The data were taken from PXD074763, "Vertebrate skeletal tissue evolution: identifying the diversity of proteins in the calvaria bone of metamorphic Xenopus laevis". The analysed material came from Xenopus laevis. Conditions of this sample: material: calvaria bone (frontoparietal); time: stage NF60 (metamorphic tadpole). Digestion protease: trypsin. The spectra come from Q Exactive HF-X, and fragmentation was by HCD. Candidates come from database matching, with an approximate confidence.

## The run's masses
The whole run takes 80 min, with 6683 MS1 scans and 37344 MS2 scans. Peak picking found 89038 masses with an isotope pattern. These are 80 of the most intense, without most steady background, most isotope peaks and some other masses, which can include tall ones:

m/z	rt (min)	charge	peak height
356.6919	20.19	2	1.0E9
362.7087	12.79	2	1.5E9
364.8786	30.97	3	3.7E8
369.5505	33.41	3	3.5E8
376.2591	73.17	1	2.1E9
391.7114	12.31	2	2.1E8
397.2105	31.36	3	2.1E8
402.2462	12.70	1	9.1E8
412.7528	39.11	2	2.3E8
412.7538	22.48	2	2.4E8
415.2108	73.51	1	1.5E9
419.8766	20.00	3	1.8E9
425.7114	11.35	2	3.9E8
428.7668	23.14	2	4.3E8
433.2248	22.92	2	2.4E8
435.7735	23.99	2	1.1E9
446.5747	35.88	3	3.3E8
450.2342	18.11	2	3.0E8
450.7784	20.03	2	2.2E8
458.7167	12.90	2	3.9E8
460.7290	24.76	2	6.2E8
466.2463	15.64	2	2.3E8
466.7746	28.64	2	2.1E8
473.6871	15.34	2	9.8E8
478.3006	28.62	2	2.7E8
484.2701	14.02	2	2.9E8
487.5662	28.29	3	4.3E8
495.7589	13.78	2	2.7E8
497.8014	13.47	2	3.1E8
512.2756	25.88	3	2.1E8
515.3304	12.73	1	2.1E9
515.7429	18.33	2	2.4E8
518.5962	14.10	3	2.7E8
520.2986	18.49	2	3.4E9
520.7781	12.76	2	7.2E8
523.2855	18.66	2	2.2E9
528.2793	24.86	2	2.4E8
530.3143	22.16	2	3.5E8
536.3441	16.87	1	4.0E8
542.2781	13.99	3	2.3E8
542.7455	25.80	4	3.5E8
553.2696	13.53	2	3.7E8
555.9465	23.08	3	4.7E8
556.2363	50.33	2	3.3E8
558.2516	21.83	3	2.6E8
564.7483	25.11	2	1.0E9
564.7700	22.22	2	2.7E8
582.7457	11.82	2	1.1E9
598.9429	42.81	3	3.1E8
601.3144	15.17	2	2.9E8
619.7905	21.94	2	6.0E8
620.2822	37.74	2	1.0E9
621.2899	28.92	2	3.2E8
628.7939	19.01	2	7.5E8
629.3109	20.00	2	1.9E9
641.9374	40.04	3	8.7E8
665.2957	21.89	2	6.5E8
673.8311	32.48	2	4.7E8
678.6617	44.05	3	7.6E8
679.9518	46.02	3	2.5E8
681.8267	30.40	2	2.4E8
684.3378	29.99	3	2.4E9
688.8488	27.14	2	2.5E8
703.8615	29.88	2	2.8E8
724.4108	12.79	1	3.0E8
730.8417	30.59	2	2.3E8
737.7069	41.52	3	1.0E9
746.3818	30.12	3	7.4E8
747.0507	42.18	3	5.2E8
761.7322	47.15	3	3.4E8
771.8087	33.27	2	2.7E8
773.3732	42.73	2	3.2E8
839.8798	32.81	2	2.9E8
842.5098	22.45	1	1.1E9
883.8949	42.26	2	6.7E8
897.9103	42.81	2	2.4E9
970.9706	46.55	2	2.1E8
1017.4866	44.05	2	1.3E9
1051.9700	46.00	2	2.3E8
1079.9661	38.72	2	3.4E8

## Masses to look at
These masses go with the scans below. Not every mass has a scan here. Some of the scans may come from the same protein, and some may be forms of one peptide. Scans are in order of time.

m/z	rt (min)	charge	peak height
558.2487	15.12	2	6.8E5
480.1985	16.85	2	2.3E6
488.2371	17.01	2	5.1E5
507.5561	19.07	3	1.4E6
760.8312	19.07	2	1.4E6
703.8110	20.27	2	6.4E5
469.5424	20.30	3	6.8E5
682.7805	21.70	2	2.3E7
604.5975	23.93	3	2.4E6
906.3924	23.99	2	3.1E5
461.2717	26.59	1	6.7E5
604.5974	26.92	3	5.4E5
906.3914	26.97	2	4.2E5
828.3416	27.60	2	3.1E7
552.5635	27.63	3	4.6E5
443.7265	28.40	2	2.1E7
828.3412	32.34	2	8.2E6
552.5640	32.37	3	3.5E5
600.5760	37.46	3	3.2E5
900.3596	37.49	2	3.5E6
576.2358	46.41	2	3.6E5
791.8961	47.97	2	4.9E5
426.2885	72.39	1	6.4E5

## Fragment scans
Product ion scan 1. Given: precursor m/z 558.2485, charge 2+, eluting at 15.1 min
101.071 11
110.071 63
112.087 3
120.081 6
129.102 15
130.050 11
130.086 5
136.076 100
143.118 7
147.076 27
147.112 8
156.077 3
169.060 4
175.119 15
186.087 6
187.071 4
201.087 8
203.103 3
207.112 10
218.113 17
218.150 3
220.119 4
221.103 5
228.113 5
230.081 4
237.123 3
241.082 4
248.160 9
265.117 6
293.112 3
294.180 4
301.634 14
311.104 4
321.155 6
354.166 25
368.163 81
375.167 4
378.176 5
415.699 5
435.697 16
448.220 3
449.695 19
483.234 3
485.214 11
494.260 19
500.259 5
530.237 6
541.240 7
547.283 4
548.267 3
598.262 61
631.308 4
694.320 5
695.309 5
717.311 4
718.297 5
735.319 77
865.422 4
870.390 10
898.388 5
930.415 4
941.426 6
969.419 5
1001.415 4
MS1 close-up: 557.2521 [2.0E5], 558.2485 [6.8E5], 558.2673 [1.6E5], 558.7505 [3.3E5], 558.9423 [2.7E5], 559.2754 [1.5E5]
Sequence: RYYDHYAQ
Reliability: 95%
Annotated peaks: 101.071 -> imm Q, 110.071 -> imm H, 112.087 -> imm R-NH3, 130.050 -> y1-NH3, 136.076 -> imm Y, 147.076 -> y1, 201.087 -> y2-NH3, 218.113 -> y2, 368.163 -> b5(2+), 449.695 -> b6(2+), 483.234 -> b3, 485.214 -> b7(2+), 598.262 -> b4, 717.311 -> b5-H2O, 718.297 -> b5-NH3, 735.319 -> b5, 870.390 -> a6, 898.388 -> b6, 941.426 -> a7, 969.419 -> b7

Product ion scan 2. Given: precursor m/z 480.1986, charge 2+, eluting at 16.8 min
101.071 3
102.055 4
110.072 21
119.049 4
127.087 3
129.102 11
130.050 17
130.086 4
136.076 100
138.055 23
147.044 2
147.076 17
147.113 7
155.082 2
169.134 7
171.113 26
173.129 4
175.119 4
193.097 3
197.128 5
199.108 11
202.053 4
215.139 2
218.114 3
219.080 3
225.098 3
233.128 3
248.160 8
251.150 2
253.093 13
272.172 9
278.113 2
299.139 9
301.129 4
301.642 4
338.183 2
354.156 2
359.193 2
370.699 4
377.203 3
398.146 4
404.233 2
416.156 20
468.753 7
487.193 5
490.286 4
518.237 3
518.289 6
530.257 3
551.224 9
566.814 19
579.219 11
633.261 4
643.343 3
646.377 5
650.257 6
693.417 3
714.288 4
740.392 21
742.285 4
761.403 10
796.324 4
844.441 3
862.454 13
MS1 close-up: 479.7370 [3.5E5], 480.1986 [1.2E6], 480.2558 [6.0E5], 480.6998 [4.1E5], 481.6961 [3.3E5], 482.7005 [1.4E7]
Against scan 1, the neutral mass is about 156.10 Da lighter. The peaks in common include that scan's y1 and y2. Shifted by that mass: that scan's b5 to 579.219 (b4 here), b6 to 742.285 (b5 here).
Sequence: YYDHYAQ
Reliability: 90%
Annotated peaks: 101.071 -> imm Q, 110.072 -> imm H, 130.050 -> y1-NH3, 136.076 -> imm Y, 147.076 -> y1, 218.114 -> y2, 299.139 -> a2, 416.156 -> int(YDH), 487.193 -> int(DHYA), 518.237 -> y4, 551.224 -> a4, 579.219 -> b4, 633.261 -> y5, 714.288 -> a5, 742.285 -> b5, 796.324 -> y6

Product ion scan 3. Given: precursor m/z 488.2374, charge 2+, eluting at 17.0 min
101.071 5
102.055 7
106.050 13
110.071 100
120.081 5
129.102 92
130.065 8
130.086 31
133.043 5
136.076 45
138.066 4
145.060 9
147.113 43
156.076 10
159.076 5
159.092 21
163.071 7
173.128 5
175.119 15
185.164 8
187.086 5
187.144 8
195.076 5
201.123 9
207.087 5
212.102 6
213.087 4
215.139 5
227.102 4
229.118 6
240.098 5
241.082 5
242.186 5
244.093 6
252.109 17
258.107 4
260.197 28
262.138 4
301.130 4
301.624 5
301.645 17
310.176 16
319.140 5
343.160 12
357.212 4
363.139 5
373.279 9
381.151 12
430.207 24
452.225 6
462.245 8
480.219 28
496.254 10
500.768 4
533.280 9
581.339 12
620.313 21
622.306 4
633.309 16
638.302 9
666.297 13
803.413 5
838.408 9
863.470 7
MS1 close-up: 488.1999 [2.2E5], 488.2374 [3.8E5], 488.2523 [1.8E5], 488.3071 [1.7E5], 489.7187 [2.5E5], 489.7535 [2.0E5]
Sequence: HNEVWYK
Reliability: 99%
Annotated peaks: 102.055 -> imm E, 110.071 -> imm H, 129.102 -> y1-H2O, 130.086 -> y1-NH3, 136.076 -> imm Y, 147.113 -> y1, 159.092 -> imm W, 201.123 -> int(EV-CO), 229.118 -> int(EV), 244.093 -> int(NE), 252.109 -> b2, 310.176 -> y2, 343.160 -> int(NEV), 363.139 -> b3-H2O, 381.151 -> b3, 452.225 -> a4, 480.219 -> b4, 496.254 -> y3, 638.302 -> a5, 666.297 -> b5, 838.408 -> y6

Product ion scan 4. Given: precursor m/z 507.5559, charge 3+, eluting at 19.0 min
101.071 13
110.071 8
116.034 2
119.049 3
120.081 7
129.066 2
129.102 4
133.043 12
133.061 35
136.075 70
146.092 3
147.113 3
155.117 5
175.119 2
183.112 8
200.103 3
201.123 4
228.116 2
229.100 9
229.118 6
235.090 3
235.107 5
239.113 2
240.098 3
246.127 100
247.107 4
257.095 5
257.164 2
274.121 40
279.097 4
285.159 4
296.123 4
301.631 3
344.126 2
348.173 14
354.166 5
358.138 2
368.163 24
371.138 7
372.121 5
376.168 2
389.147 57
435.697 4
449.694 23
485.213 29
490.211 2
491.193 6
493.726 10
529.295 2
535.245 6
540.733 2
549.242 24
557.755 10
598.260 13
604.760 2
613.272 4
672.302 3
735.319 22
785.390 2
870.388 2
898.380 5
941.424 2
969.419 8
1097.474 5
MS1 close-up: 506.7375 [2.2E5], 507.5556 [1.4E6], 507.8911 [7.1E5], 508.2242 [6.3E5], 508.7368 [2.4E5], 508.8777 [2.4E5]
Relative to scan 1, this peptide measures about 405.16 Da heavier. The peaks in common include scan 1's b4, b5, b5(2+), b6, b6(2+), b7 and b7(2+).
Sequence: RYYDHYAQQYN
Reliability: 99%
Annotated peaks: 101.071 -> imm Q, 110.071 -> imm H, 116.034 -> y1-NH3, 133.061 -> y1, 136.075 -> imm Y, 200.103 -> int(AQ), 235.107 -> int(YA), 279.097 -> y2-NH3, 296.123 -> y2, 368.163 -> b5(2+), 449.694 -> b6(2+), 485.213 -> b7(2+), 540.733 -> b8-NH3(2+), 549.242 -> b8(2+), 598.260 -> b4, 604.760 -> b9-NH3(2+), 613.272 -> b9(2+), 735.319 -> b5, 870.388 -> a6, 898.380 -> b6, 941.424 -> a7, 969.419 -> b7, 1097.474 -> b8

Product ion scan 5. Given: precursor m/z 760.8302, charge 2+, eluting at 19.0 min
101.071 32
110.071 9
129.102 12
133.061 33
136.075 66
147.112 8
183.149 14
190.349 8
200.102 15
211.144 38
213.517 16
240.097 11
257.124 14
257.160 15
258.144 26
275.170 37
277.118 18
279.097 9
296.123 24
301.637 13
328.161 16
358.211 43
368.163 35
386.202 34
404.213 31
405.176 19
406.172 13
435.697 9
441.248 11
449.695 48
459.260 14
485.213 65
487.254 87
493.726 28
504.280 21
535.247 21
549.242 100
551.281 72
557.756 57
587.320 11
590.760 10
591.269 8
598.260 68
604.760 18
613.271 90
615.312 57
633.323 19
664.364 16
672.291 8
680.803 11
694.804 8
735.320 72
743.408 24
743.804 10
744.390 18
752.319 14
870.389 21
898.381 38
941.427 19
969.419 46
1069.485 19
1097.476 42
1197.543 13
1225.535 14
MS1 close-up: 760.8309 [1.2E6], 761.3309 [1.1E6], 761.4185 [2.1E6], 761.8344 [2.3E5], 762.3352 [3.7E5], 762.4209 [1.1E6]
The same neutral mass as scan 4, at another charge and at about the same time. Recurring here: that scan's b6(2+), b7, b7(2+), b8, b8(2+), b9(2+), y1 and y2.
Sequence: RYYDHYAQQYN
Reliability: 99%
Annotated peaks: 101.071 -> imm Q, 110.071 -> imm H, 133.061 -> y1, 136.075 -> imm Y, 200.102 -> int(AQ), 257.124 -> int(QQ), 279.097 -> y2-NH3, 296.123 -> y2, 328.161 -> int(AQQ), 368.163 -> b5(2+), 406.172 -> y3-H2O, 449.695 -> b6(2+), 485.213 -> b7(2+), 549.242 -> b8(2+), 598.260 -> b4, 604.760 -> b9-NH3(2+), 613.271 -> b9(2+), 694.804 -> b10(2+), 735.320 -> b5, 752.319 -> precursor-NH3(2+), 870.389 -> a6, 898.381 -> b6, 941.427 -> a7, 969.419 -> b7, 1069.485 -> a8, 1097.476 -> b8, 1197.543 -> a9, 1225.535 -> b9

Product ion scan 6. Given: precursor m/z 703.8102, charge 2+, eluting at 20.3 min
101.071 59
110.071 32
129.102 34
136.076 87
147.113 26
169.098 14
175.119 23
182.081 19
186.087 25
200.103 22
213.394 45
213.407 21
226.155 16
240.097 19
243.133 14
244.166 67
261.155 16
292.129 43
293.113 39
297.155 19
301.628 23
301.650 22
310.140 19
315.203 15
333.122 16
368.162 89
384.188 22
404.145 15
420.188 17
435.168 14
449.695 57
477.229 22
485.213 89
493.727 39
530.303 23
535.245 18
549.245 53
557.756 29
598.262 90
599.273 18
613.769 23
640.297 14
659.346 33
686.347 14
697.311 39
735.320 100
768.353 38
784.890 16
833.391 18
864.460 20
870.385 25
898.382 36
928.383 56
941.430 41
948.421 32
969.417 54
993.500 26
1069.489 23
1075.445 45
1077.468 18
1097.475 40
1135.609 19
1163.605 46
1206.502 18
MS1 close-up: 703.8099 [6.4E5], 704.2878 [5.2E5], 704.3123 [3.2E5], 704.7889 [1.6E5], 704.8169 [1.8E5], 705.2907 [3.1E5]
Against scan 5, this peptide measures about 114.04 Da lighter. The peaks in common include scan 5's b5, b5(2+), b6, b6(2+), b7, b7(2+), b8 and b8(2+). Moved by the same mass: that scan's y2 to 182.081 (y1 here).
Sequence: RYYDHYAQQY
Reliability: 99%
Annotated peaks: 101.071 -> imm Q, 110.071 -> imm H, 136.076 -> imm Y, 182.081 -> y1, 292.129 -> y2-H2O, 293.113 -> y2-NH3, 310.140 -> y2, 368.162 -> b5(2+), 420.188 -> y3-H2O, 449.695 -> b6(2+), 485.213 -> b7(2+), 549.245 -> b8(2+), 598.262 -> b4, 735.320 -> b5, 870.385 -> a6, 898.382 -> b6, 941.430 -> a7, 969.417 -> b7, 1069.489 -> a8, 1097.475 -> b8

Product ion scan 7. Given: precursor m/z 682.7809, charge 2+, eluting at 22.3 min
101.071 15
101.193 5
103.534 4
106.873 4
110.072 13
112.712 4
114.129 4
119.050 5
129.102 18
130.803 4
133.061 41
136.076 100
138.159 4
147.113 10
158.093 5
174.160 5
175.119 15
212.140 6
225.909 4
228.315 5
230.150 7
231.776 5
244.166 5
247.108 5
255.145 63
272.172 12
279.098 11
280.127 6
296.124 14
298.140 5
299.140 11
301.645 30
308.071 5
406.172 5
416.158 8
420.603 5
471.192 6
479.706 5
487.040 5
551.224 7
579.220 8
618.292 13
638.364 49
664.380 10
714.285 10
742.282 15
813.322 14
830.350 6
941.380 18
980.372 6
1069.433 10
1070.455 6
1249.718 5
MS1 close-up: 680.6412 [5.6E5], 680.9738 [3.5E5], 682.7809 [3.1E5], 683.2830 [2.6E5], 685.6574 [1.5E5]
Compared with scan 5, this peptide measures about 156.10 Da lighter. Recurring here: scan 5's y1 and y2. Shifted by that mass, divided by the ion's charge: that scan's b5 to 579.220 (b4 here), b6 to 742.282 (b5 here), b7 to 813.322 (b6 here), b8 to 941.380 (b7 here), b8(2+) to 471.192 (b7(2+) here).
Sequence: YYDHYAQQYN
Reliability: 99%
Annotated peaks: 101.071 -> imm Q, 110.072 -> imm H, 133.061 -> y1, 136.076 -> imm Y, 279.098 -> y2-NH3, 296.124 -> y2, 299.140 -> a2, 406.172 -> y3-H2O, 416.158 -> int(YDH), 471.192 -> b7(2+), 551.224 -> a4, 579.220 -> b4, 714.285 -> a5, 742.282 -> b5, 813.322 -> b6, 941.380 -> b7, 1069.433 -> b8

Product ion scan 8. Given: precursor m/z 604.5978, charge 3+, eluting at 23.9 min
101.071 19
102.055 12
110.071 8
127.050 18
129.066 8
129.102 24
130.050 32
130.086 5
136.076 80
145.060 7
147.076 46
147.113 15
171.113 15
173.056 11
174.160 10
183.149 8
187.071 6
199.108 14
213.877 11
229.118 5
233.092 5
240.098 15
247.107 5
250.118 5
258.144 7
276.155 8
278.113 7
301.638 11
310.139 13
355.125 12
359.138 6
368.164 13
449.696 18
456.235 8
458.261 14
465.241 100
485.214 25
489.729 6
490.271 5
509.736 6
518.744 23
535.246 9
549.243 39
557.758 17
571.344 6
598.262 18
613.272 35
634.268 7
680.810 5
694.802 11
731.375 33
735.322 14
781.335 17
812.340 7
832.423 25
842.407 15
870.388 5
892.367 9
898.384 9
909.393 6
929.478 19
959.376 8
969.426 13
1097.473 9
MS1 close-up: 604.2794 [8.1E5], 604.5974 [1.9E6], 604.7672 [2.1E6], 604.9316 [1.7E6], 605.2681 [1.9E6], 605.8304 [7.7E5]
Compared with scan 4, this peptide measures about 291.13 Da heavier. The peaks in common include that scan's b5(2+), b6, b6(2+), b7, b7(2+), b8, b8(2+) and b9(2+).
Sequence: RYYDHYAQQYNYQ
Reliability: 99%
Annotated peaks: 101.071 -> imm Q, 110.071 -> imm H, 129.066 -> y1-H2O, 130.050 -> y1-NH3, 136.076 -> imm Y, 147.076 -> y1, 310.139 -> y2, 368.164 -> b5(2+), 449.696 -> b6(2+), 485.214 -> b7(2+), 549.243 -> b8(2+), 598.262 -> b4, 613.272 -> b9(2+), 694.802 -> b10(2+), 735.322 -> b5, 870.388 -> a6, 898.384 -> b6, 969.426 -> b7, 1097.473 -> b8

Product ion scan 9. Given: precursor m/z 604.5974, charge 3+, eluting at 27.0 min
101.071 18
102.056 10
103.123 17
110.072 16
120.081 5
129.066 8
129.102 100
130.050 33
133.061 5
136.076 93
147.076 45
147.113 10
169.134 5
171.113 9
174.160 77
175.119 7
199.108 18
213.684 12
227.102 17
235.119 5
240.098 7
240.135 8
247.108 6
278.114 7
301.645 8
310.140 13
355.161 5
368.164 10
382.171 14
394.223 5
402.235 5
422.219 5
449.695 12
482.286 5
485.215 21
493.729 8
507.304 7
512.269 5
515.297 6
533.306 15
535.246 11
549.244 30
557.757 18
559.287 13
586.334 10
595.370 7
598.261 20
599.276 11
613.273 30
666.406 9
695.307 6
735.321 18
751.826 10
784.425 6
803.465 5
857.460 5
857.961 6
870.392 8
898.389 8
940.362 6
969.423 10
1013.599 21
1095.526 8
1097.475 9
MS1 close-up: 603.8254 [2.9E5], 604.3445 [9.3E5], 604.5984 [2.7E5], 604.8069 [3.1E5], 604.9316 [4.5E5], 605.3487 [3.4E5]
The same precursor as scan 8, but 3 min later. Shared peaks include scan 8's b6(2+), b7, b7(2+), b8, b8(2+), b9(2+), y1 and y2.
Sequence: RYYDHYAQQYNYQ
Reliability: 99%
Annotated peaks: 101.071 -> imm Q, 110.072 -> imm H, 129.066 -> y1-H2O, 130.050 -> y1-NH3, 136.076 -> imm Y, 147.076 -> y1, 310.140 -> y2, 368.164 -> b5(2+), 449.695 -> b6(2+), 485.215 -> b7(2+), 549.244 -> b8(2+), 598.261 -> b4, 613.273 -> b9(2+), 735.321 -> b5, 751.826 -> b11(2+), 870.392 -> a6, 898.389 -> b6, 969.423 -> b7, 1097.475 -> b8

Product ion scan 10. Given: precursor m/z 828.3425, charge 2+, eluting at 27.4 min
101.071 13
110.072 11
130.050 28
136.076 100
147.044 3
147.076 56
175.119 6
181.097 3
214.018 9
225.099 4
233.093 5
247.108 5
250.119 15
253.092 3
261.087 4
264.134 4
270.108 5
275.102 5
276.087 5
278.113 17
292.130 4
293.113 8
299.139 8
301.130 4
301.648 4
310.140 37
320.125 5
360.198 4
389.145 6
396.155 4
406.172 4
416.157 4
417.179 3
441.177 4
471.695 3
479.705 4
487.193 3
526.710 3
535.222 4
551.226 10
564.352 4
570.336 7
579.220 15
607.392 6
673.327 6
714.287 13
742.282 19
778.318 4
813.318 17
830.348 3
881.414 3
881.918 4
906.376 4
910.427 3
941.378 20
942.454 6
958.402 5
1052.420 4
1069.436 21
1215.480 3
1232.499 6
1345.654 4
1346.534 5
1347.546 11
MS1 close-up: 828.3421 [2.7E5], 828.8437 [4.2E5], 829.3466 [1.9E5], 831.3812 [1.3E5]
Compared with scan 9, this peptide measures about 156.10 Da lighter. Recurring here: that scan's y1 and y2. Moved by the same mass, divided by the ion's charge: scan 9's b5 to 579.220 (b4 here), b6 to 742.282 (b5 here), b7 to 813.318 (b6 here), b8 to 941.378 (b7 here), b9(2+) to 535.222 (b8(2+) here).
Sequence: YYDHYAQQYNYQ
Reliability: 99%
Annotated peaks: 101.071 -> imm Q, 110.072 -> imm H, 130.050 -> y1-NH3, 136.076 -> imm Y, 147.076 -> y1, 225.099 -> int(DH-CO), 250.119 -> int(YN-CO), 253.092 -> int(DH), 278.113 -> int(YN), 292.130 -> y2-H2O, 293.113 -> y2-NH3, 299.139 -> a2, 301.130 -> int(HY), 310.140 -> y2, 406.172 -> y3-H2O, 416.157 -> int(YDH), 441.177 -> int(YNY), 487.193 -> int(DHYA), 526.710 -> b8-NH3(2+), 535.222 -> b8(2+), 551.226 -> a4, 579.220 -> b4, 714.287 -> a5, 742.282 -> b5, 813.318 -> b6, 941.378 -> b7, 1069.436 -> b8, 1215.480 -> b9-NH3, 1232.499 -> b9, 1346.534 -> b10

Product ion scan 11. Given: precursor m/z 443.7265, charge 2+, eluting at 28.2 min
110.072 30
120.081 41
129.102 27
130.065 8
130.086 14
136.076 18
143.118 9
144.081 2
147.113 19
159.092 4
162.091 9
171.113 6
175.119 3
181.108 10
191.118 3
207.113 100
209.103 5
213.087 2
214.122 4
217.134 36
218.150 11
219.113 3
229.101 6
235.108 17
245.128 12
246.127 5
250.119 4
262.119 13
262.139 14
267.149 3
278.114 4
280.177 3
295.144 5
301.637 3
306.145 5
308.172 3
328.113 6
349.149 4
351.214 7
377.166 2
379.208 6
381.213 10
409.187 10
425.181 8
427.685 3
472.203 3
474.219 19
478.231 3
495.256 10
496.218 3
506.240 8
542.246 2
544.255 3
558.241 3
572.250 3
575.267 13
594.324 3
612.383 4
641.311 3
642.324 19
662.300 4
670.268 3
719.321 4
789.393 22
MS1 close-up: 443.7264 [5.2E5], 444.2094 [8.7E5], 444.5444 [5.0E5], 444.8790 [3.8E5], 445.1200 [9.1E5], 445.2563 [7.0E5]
Sequence: PFFNYAK
Reliability: 99%
Annotated peaks: 120.081 -> imm F, 129.102 -> y1-H2O, 130.086 -> y1-NH3, 136.076 -> imm Y, 147.113 -> y1, 217.134 -> a2, 218.150 -> y2, 245.128 -> b2, 349.149 -> int(NYA), 381.213 -> y3, 409.187 -> int(FFN), 425.181 -> int(FNY), 478.231 -> y4-NH3, 495.256 -> y4, 496.218 -> int(FNYA), 506.240 -> b4, 572.250 -> int(FFNY), 642.324 -> y5, 789.393 -> y6

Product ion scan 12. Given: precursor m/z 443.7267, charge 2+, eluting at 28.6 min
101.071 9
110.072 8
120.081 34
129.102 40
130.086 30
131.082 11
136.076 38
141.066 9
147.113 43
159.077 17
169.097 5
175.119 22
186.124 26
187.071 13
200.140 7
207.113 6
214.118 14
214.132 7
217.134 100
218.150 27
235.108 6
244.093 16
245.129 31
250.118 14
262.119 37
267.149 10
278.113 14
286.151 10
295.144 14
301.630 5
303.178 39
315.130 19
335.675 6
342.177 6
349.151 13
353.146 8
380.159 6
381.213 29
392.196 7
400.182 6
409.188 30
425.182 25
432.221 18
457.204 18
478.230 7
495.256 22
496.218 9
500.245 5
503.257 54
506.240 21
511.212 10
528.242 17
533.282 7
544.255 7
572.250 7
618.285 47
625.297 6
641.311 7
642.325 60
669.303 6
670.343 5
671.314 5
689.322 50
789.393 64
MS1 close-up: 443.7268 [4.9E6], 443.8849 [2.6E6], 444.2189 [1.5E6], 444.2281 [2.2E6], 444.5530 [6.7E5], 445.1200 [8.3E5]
The same precursor as scan 11 and at about the same time. Recurring here: scan 11's b2, b4, y1, y2, y3, y4, y5 and y6.
Sequence: PFFNYAK
Reliability: 99%
Annotated peaks: 120.081 -> imm F, 129.102 -> y1-H2O, 130.086 -> y1-NH3, 136.076 -> imm Y, 147.113 -> y1, 200.140 -> y2-H2O, 207.113 -> int(YA-CO), 217.134 -> a2, 218.150 -> y2, 235.108 -> int(YA), 245.129 -> b2, 250.118 -> int(NY-CO), 262.119 -> int(FN), 267.149 -> int(FF-CO), 278.113 -> int(NY), 295.144 -> int(FF), 349.151 -> int(NYA), 381.213 -> y3, 392.196 -> b3, 409.188 -> int(FFN), 425.182 -> int(FNY), 478.230 -> y4-NH3, 495.256 -> y4, 496.218 -> int(FNYA), 506.240 -> b4, 572.250 -> int(FFNY), 625.297 -> y5-NH3, 641.311 -> a5, 642.325 -> y5, 669.303 -> b5, 789.393 -> y6

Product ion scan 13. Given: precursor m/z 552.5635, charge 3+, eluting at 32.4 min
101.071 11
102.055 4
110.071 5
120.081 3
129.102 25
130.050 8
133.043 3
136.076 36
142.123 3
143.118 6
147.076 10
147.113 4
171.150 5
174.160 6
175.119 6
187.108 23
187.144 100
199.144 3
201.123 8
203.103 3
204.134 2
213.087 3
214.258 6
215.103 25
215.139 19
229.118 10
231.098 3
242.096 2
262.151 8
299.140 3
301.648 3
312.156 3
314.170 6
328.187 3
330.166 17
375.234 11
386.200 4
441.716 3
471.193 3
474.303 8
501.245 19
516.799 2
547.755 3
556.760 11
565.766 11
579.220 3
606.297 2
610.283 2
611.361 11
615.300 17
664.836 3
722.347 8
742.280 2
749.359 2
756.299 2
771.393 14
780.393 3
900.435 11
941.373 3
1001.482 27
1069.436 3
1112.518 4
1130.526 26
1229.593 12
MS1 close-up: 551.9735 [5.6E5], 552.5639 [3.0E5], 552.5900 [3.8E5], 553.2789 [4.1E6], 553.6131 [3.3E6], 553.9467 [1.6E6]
The same neutral mass as scan 10, at another charge, but 5 min later. Recurring here: scan 10's b4, b5, b7, b8 and y1.
Sequence: YYDHYAQQYNYQ
Reliability: 90%
Annotated peaks: 101.071 -> imm Q, 110.071 -> imm H, 130.050 -> y1-NH3, 136.076 -> imm Y, 147.076 -> y1, 299.140 -> a2, 471.193 -> b7(2+), 579.220 -> b4, 742.280 -> b5, 941.373 -> b7, 1069.436 -> b8

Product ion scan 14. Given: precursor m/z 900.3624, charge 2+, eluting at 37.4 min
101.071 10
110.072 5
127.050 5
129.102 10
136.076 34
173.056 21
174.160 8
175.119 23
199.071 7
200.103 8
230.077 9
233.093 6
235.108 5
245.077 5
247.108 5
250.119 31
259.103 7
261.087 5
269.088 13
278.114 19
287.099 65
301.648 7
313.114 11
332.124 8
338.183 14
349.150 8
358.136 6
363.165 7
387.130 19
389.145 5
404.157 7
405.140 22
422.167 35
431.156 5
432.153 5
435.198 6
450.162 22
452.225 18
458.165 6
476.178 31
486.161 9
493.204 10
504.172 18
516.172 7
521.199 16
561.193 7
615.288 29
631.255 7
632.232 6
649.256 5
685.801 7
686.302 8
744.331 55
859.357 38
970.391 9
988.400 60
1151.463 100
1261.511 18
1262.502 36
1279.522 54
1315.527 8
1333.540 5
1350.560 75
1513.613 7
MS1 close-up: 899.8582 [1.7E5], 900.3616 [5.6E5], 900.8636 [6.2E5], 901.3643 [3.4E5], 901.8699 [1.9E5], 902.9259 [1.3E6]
Sequence: GDNYAQYEDEYNYR
Reliability: 99%
Annotated peaks: 101.071 -> imm Q, 136.076 -> imm Y, 173.056 -> b2, 175.119 -> y1, 200.103 -> int(AQ), 230.077 -> int(DN), 235.108 -> int(YA), 245.077 -> int(ED), 250.119 -> int(NY-CO), 259.103 -> a3, 269.088 -> b3-H2O, 278.114 -> int(NY), 287.099 -> b3, 338.183 -> y2, 349.150 -> int(NYA), 363.165 -> int(YAQ), 422.167 -> a4, 432.153 -> b4-H2O, 435.198 -> y3-NH3, 450.162 -> b4, 452.225 -> y3, 493.204 -> a5, 504.172 -> b5-NH3, 521.199 -> b5, 615.288 -> y4, 632.232 -> b6-NH3, 649.256 -> b6, 744.331 -> y5, 859.357 -> y6, 970.391 -> y7-H2O, 988.400 -> y7, 1151.463 -> y8, 1261.511 -> y9-H2O, 1262.502 -> y9-NH3, 1279.522 -> y9, 1333.540 -> y10-NH3, 1350.560 -> y10, 1513.613 -> y11

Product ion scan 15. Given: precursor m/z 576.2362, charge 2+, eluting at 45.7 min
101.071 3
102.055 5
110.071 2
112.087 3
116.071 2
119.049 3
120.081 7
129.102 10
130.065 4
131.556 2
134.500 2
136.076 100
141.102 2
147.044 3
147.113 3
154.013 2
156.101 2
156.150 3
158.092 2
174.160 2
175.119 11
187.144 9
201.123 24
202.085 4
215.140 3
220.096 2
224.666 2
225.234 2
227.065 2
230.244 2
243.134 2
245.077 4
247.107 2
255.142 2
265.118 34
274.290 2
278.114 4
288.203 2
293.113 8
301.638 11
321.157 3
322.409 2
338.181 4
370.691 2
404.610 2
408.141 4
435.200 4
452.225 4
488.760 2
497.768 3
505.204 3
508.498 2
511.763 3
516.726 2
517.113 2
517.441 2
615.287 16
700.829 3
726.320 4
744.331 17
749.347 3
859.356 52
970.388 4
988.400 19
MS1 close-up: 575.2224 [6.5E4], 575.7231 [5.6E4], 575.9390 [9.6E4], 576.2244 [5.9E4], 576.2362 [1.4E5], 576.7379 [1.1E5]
Against scan 14, this peptide measures about 648.25 Da lighter. Recurring here: scan 14's y1, y2, y3, y4, y5, y6 and y7.
Sequence: YEDEYNYR
Reliability: 99%
Annotated peaks: 102.055 -> imm E, 112.087 -> imm R-NH3, 136.076 -> imm Y, 158.092 -> y1-NH3, 175.119 -> y1, 227.065 -> int(ED-H2O), 245.077 -> int(ED), 265.118 -> a2, 278.114 -> int(YN), 293.113 -> b2, 321.157 -> y2-NH3, 338.181 -> y2, 408.141 -> b3, 435.200 -> y3-NH3, 452.225 -> y3, 615.287 -> y4, 726.320 -> y5-H2O, 744.331 -> y5, 859.356 -> y6, 970.388 -> y7-H2O, 988.400 -> y7

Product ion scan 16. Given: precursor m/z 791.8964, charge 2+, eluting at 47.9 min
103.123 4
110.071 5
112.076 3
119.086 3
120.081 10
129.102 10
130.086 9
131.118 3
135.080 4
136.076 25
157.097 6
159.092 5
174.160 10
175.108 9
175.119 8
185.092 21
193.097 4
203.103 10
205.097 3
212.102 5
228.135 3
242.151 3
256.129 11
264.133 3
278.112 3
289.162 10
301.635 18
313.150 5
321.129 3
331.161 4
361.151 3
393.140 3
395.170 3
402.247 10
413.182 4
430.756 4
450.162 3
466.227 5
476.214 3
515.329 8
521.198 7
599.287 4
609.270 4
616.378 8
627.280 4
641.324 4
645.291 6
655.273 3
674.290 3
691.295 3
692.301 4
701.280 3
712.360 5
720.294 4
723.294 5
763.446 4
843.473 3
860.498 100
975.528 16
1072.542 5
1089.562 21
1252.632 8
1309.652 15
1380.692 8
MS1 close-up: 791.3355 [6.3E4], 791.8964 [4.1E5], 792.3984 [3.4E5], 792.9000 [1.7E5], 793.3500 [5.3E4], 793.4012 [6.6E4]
Sequence: TTAGYNDPFTLLNR
Reliability: 99%
Annotated peaks: 120.081 -> imm F, 136.076 -> imm Y, 175.108 -> a2, 175.119 -> y1, 185.092 -> b2-H2O, 203.103 -> b2, 228.135 -> int(LN), 256.129 -> b3-H2O, 278.112 -> int(YN), 289.162 -> y2, 313.150 -> b4-H2O, 331.161 -> b4, 393.140 -> int(YND), 402.247 -> y3, 430.756 -> y7(2+), 450.162 -> int(GYND), 476.214 -> b5-H2O, 515.329 -> y4, 616.378 -> y5, 723.294 -> b7, 763.446 -> y6, 843.473 -> y7-NH3, 860.498 -> y7, 975.528 -> y8, 1072.542 -> y9-NH3, 1089.562 -> y9, 1252.632 -> y10, 1309.652 -> y11, 1380.692 -> y12

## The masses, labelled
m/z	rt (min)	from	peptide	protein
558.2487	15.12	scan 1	RYYDHYAQ	ibsp.S
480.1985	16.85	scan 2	YYDHYAQ	ibsp.S
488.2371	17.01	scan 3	HNEVWYK	Heme-binding protein 1 (Q3KQ08)
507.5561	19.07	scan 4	RYYDHYAQQYN	ibsp.S
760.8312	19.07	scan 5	RYYDHYAQQYN	ibsp.S
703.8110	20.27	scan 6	RYYDHYAQQY	ibsp.S
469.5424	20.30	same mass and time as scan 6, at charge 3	RYYDHYAQQY	ibsp.S
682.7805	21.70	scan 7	YYDHYAQQYN	ibsp.S
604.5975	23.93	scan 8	RYYDHYAQQYNYQ	ibsp.S
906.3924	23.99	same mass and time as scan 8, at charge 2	RYYDHYAQQYNYQ	ibsp.S
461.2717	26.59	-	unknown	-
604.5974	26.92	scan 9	RYYDHYAQQYNYQ	ibsp.S
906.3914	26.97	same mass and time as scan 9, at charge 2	RYYDHYAQQYNYQ	ibsp.S
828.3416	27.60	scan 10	YYDHYAQQYNYQ	ibsp.S
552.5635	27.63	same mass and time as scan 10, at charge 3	YYDHYAQQYNYQ	ibsp.S
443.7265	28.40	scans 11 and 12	PFFNYAK	ibsp.S
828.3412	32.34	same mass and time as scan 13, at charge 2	YYDHYAQQYNYQ	ibsp.S
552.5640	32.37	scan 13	YYDHYAQQYNYQ	ibsp.S
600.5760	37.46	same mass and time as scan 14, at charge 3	GDNYAQYEDEYNYR	ibsp.S
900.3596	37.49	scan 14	GDNYAQYEDEYNYR	ibsp.S
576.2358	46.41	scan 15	YEDEYNYR	ibsp.S
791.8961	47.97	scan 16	TTAGYNDPFTLLNR	Heme-binding protein 1 (Q3KQ08)
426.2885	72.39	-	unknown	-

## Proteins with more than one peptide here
- Scans 1, 2, 4, 5, 6, 7, 8, 9, 10, 11, 12, 13, 14 and 15: 10 peptides of Bone sialoprotein 2 (ibsp.S, A0A1L8HME4). These scans cover residues 52-58, 222-235 and 237-249 of its 249 residues.
- Scans 3 and 16: 2 peptides of Heme-binding protein 1 (LOC733348, Q3KQ08). These scans cover residues 190-210 of its 212 residues.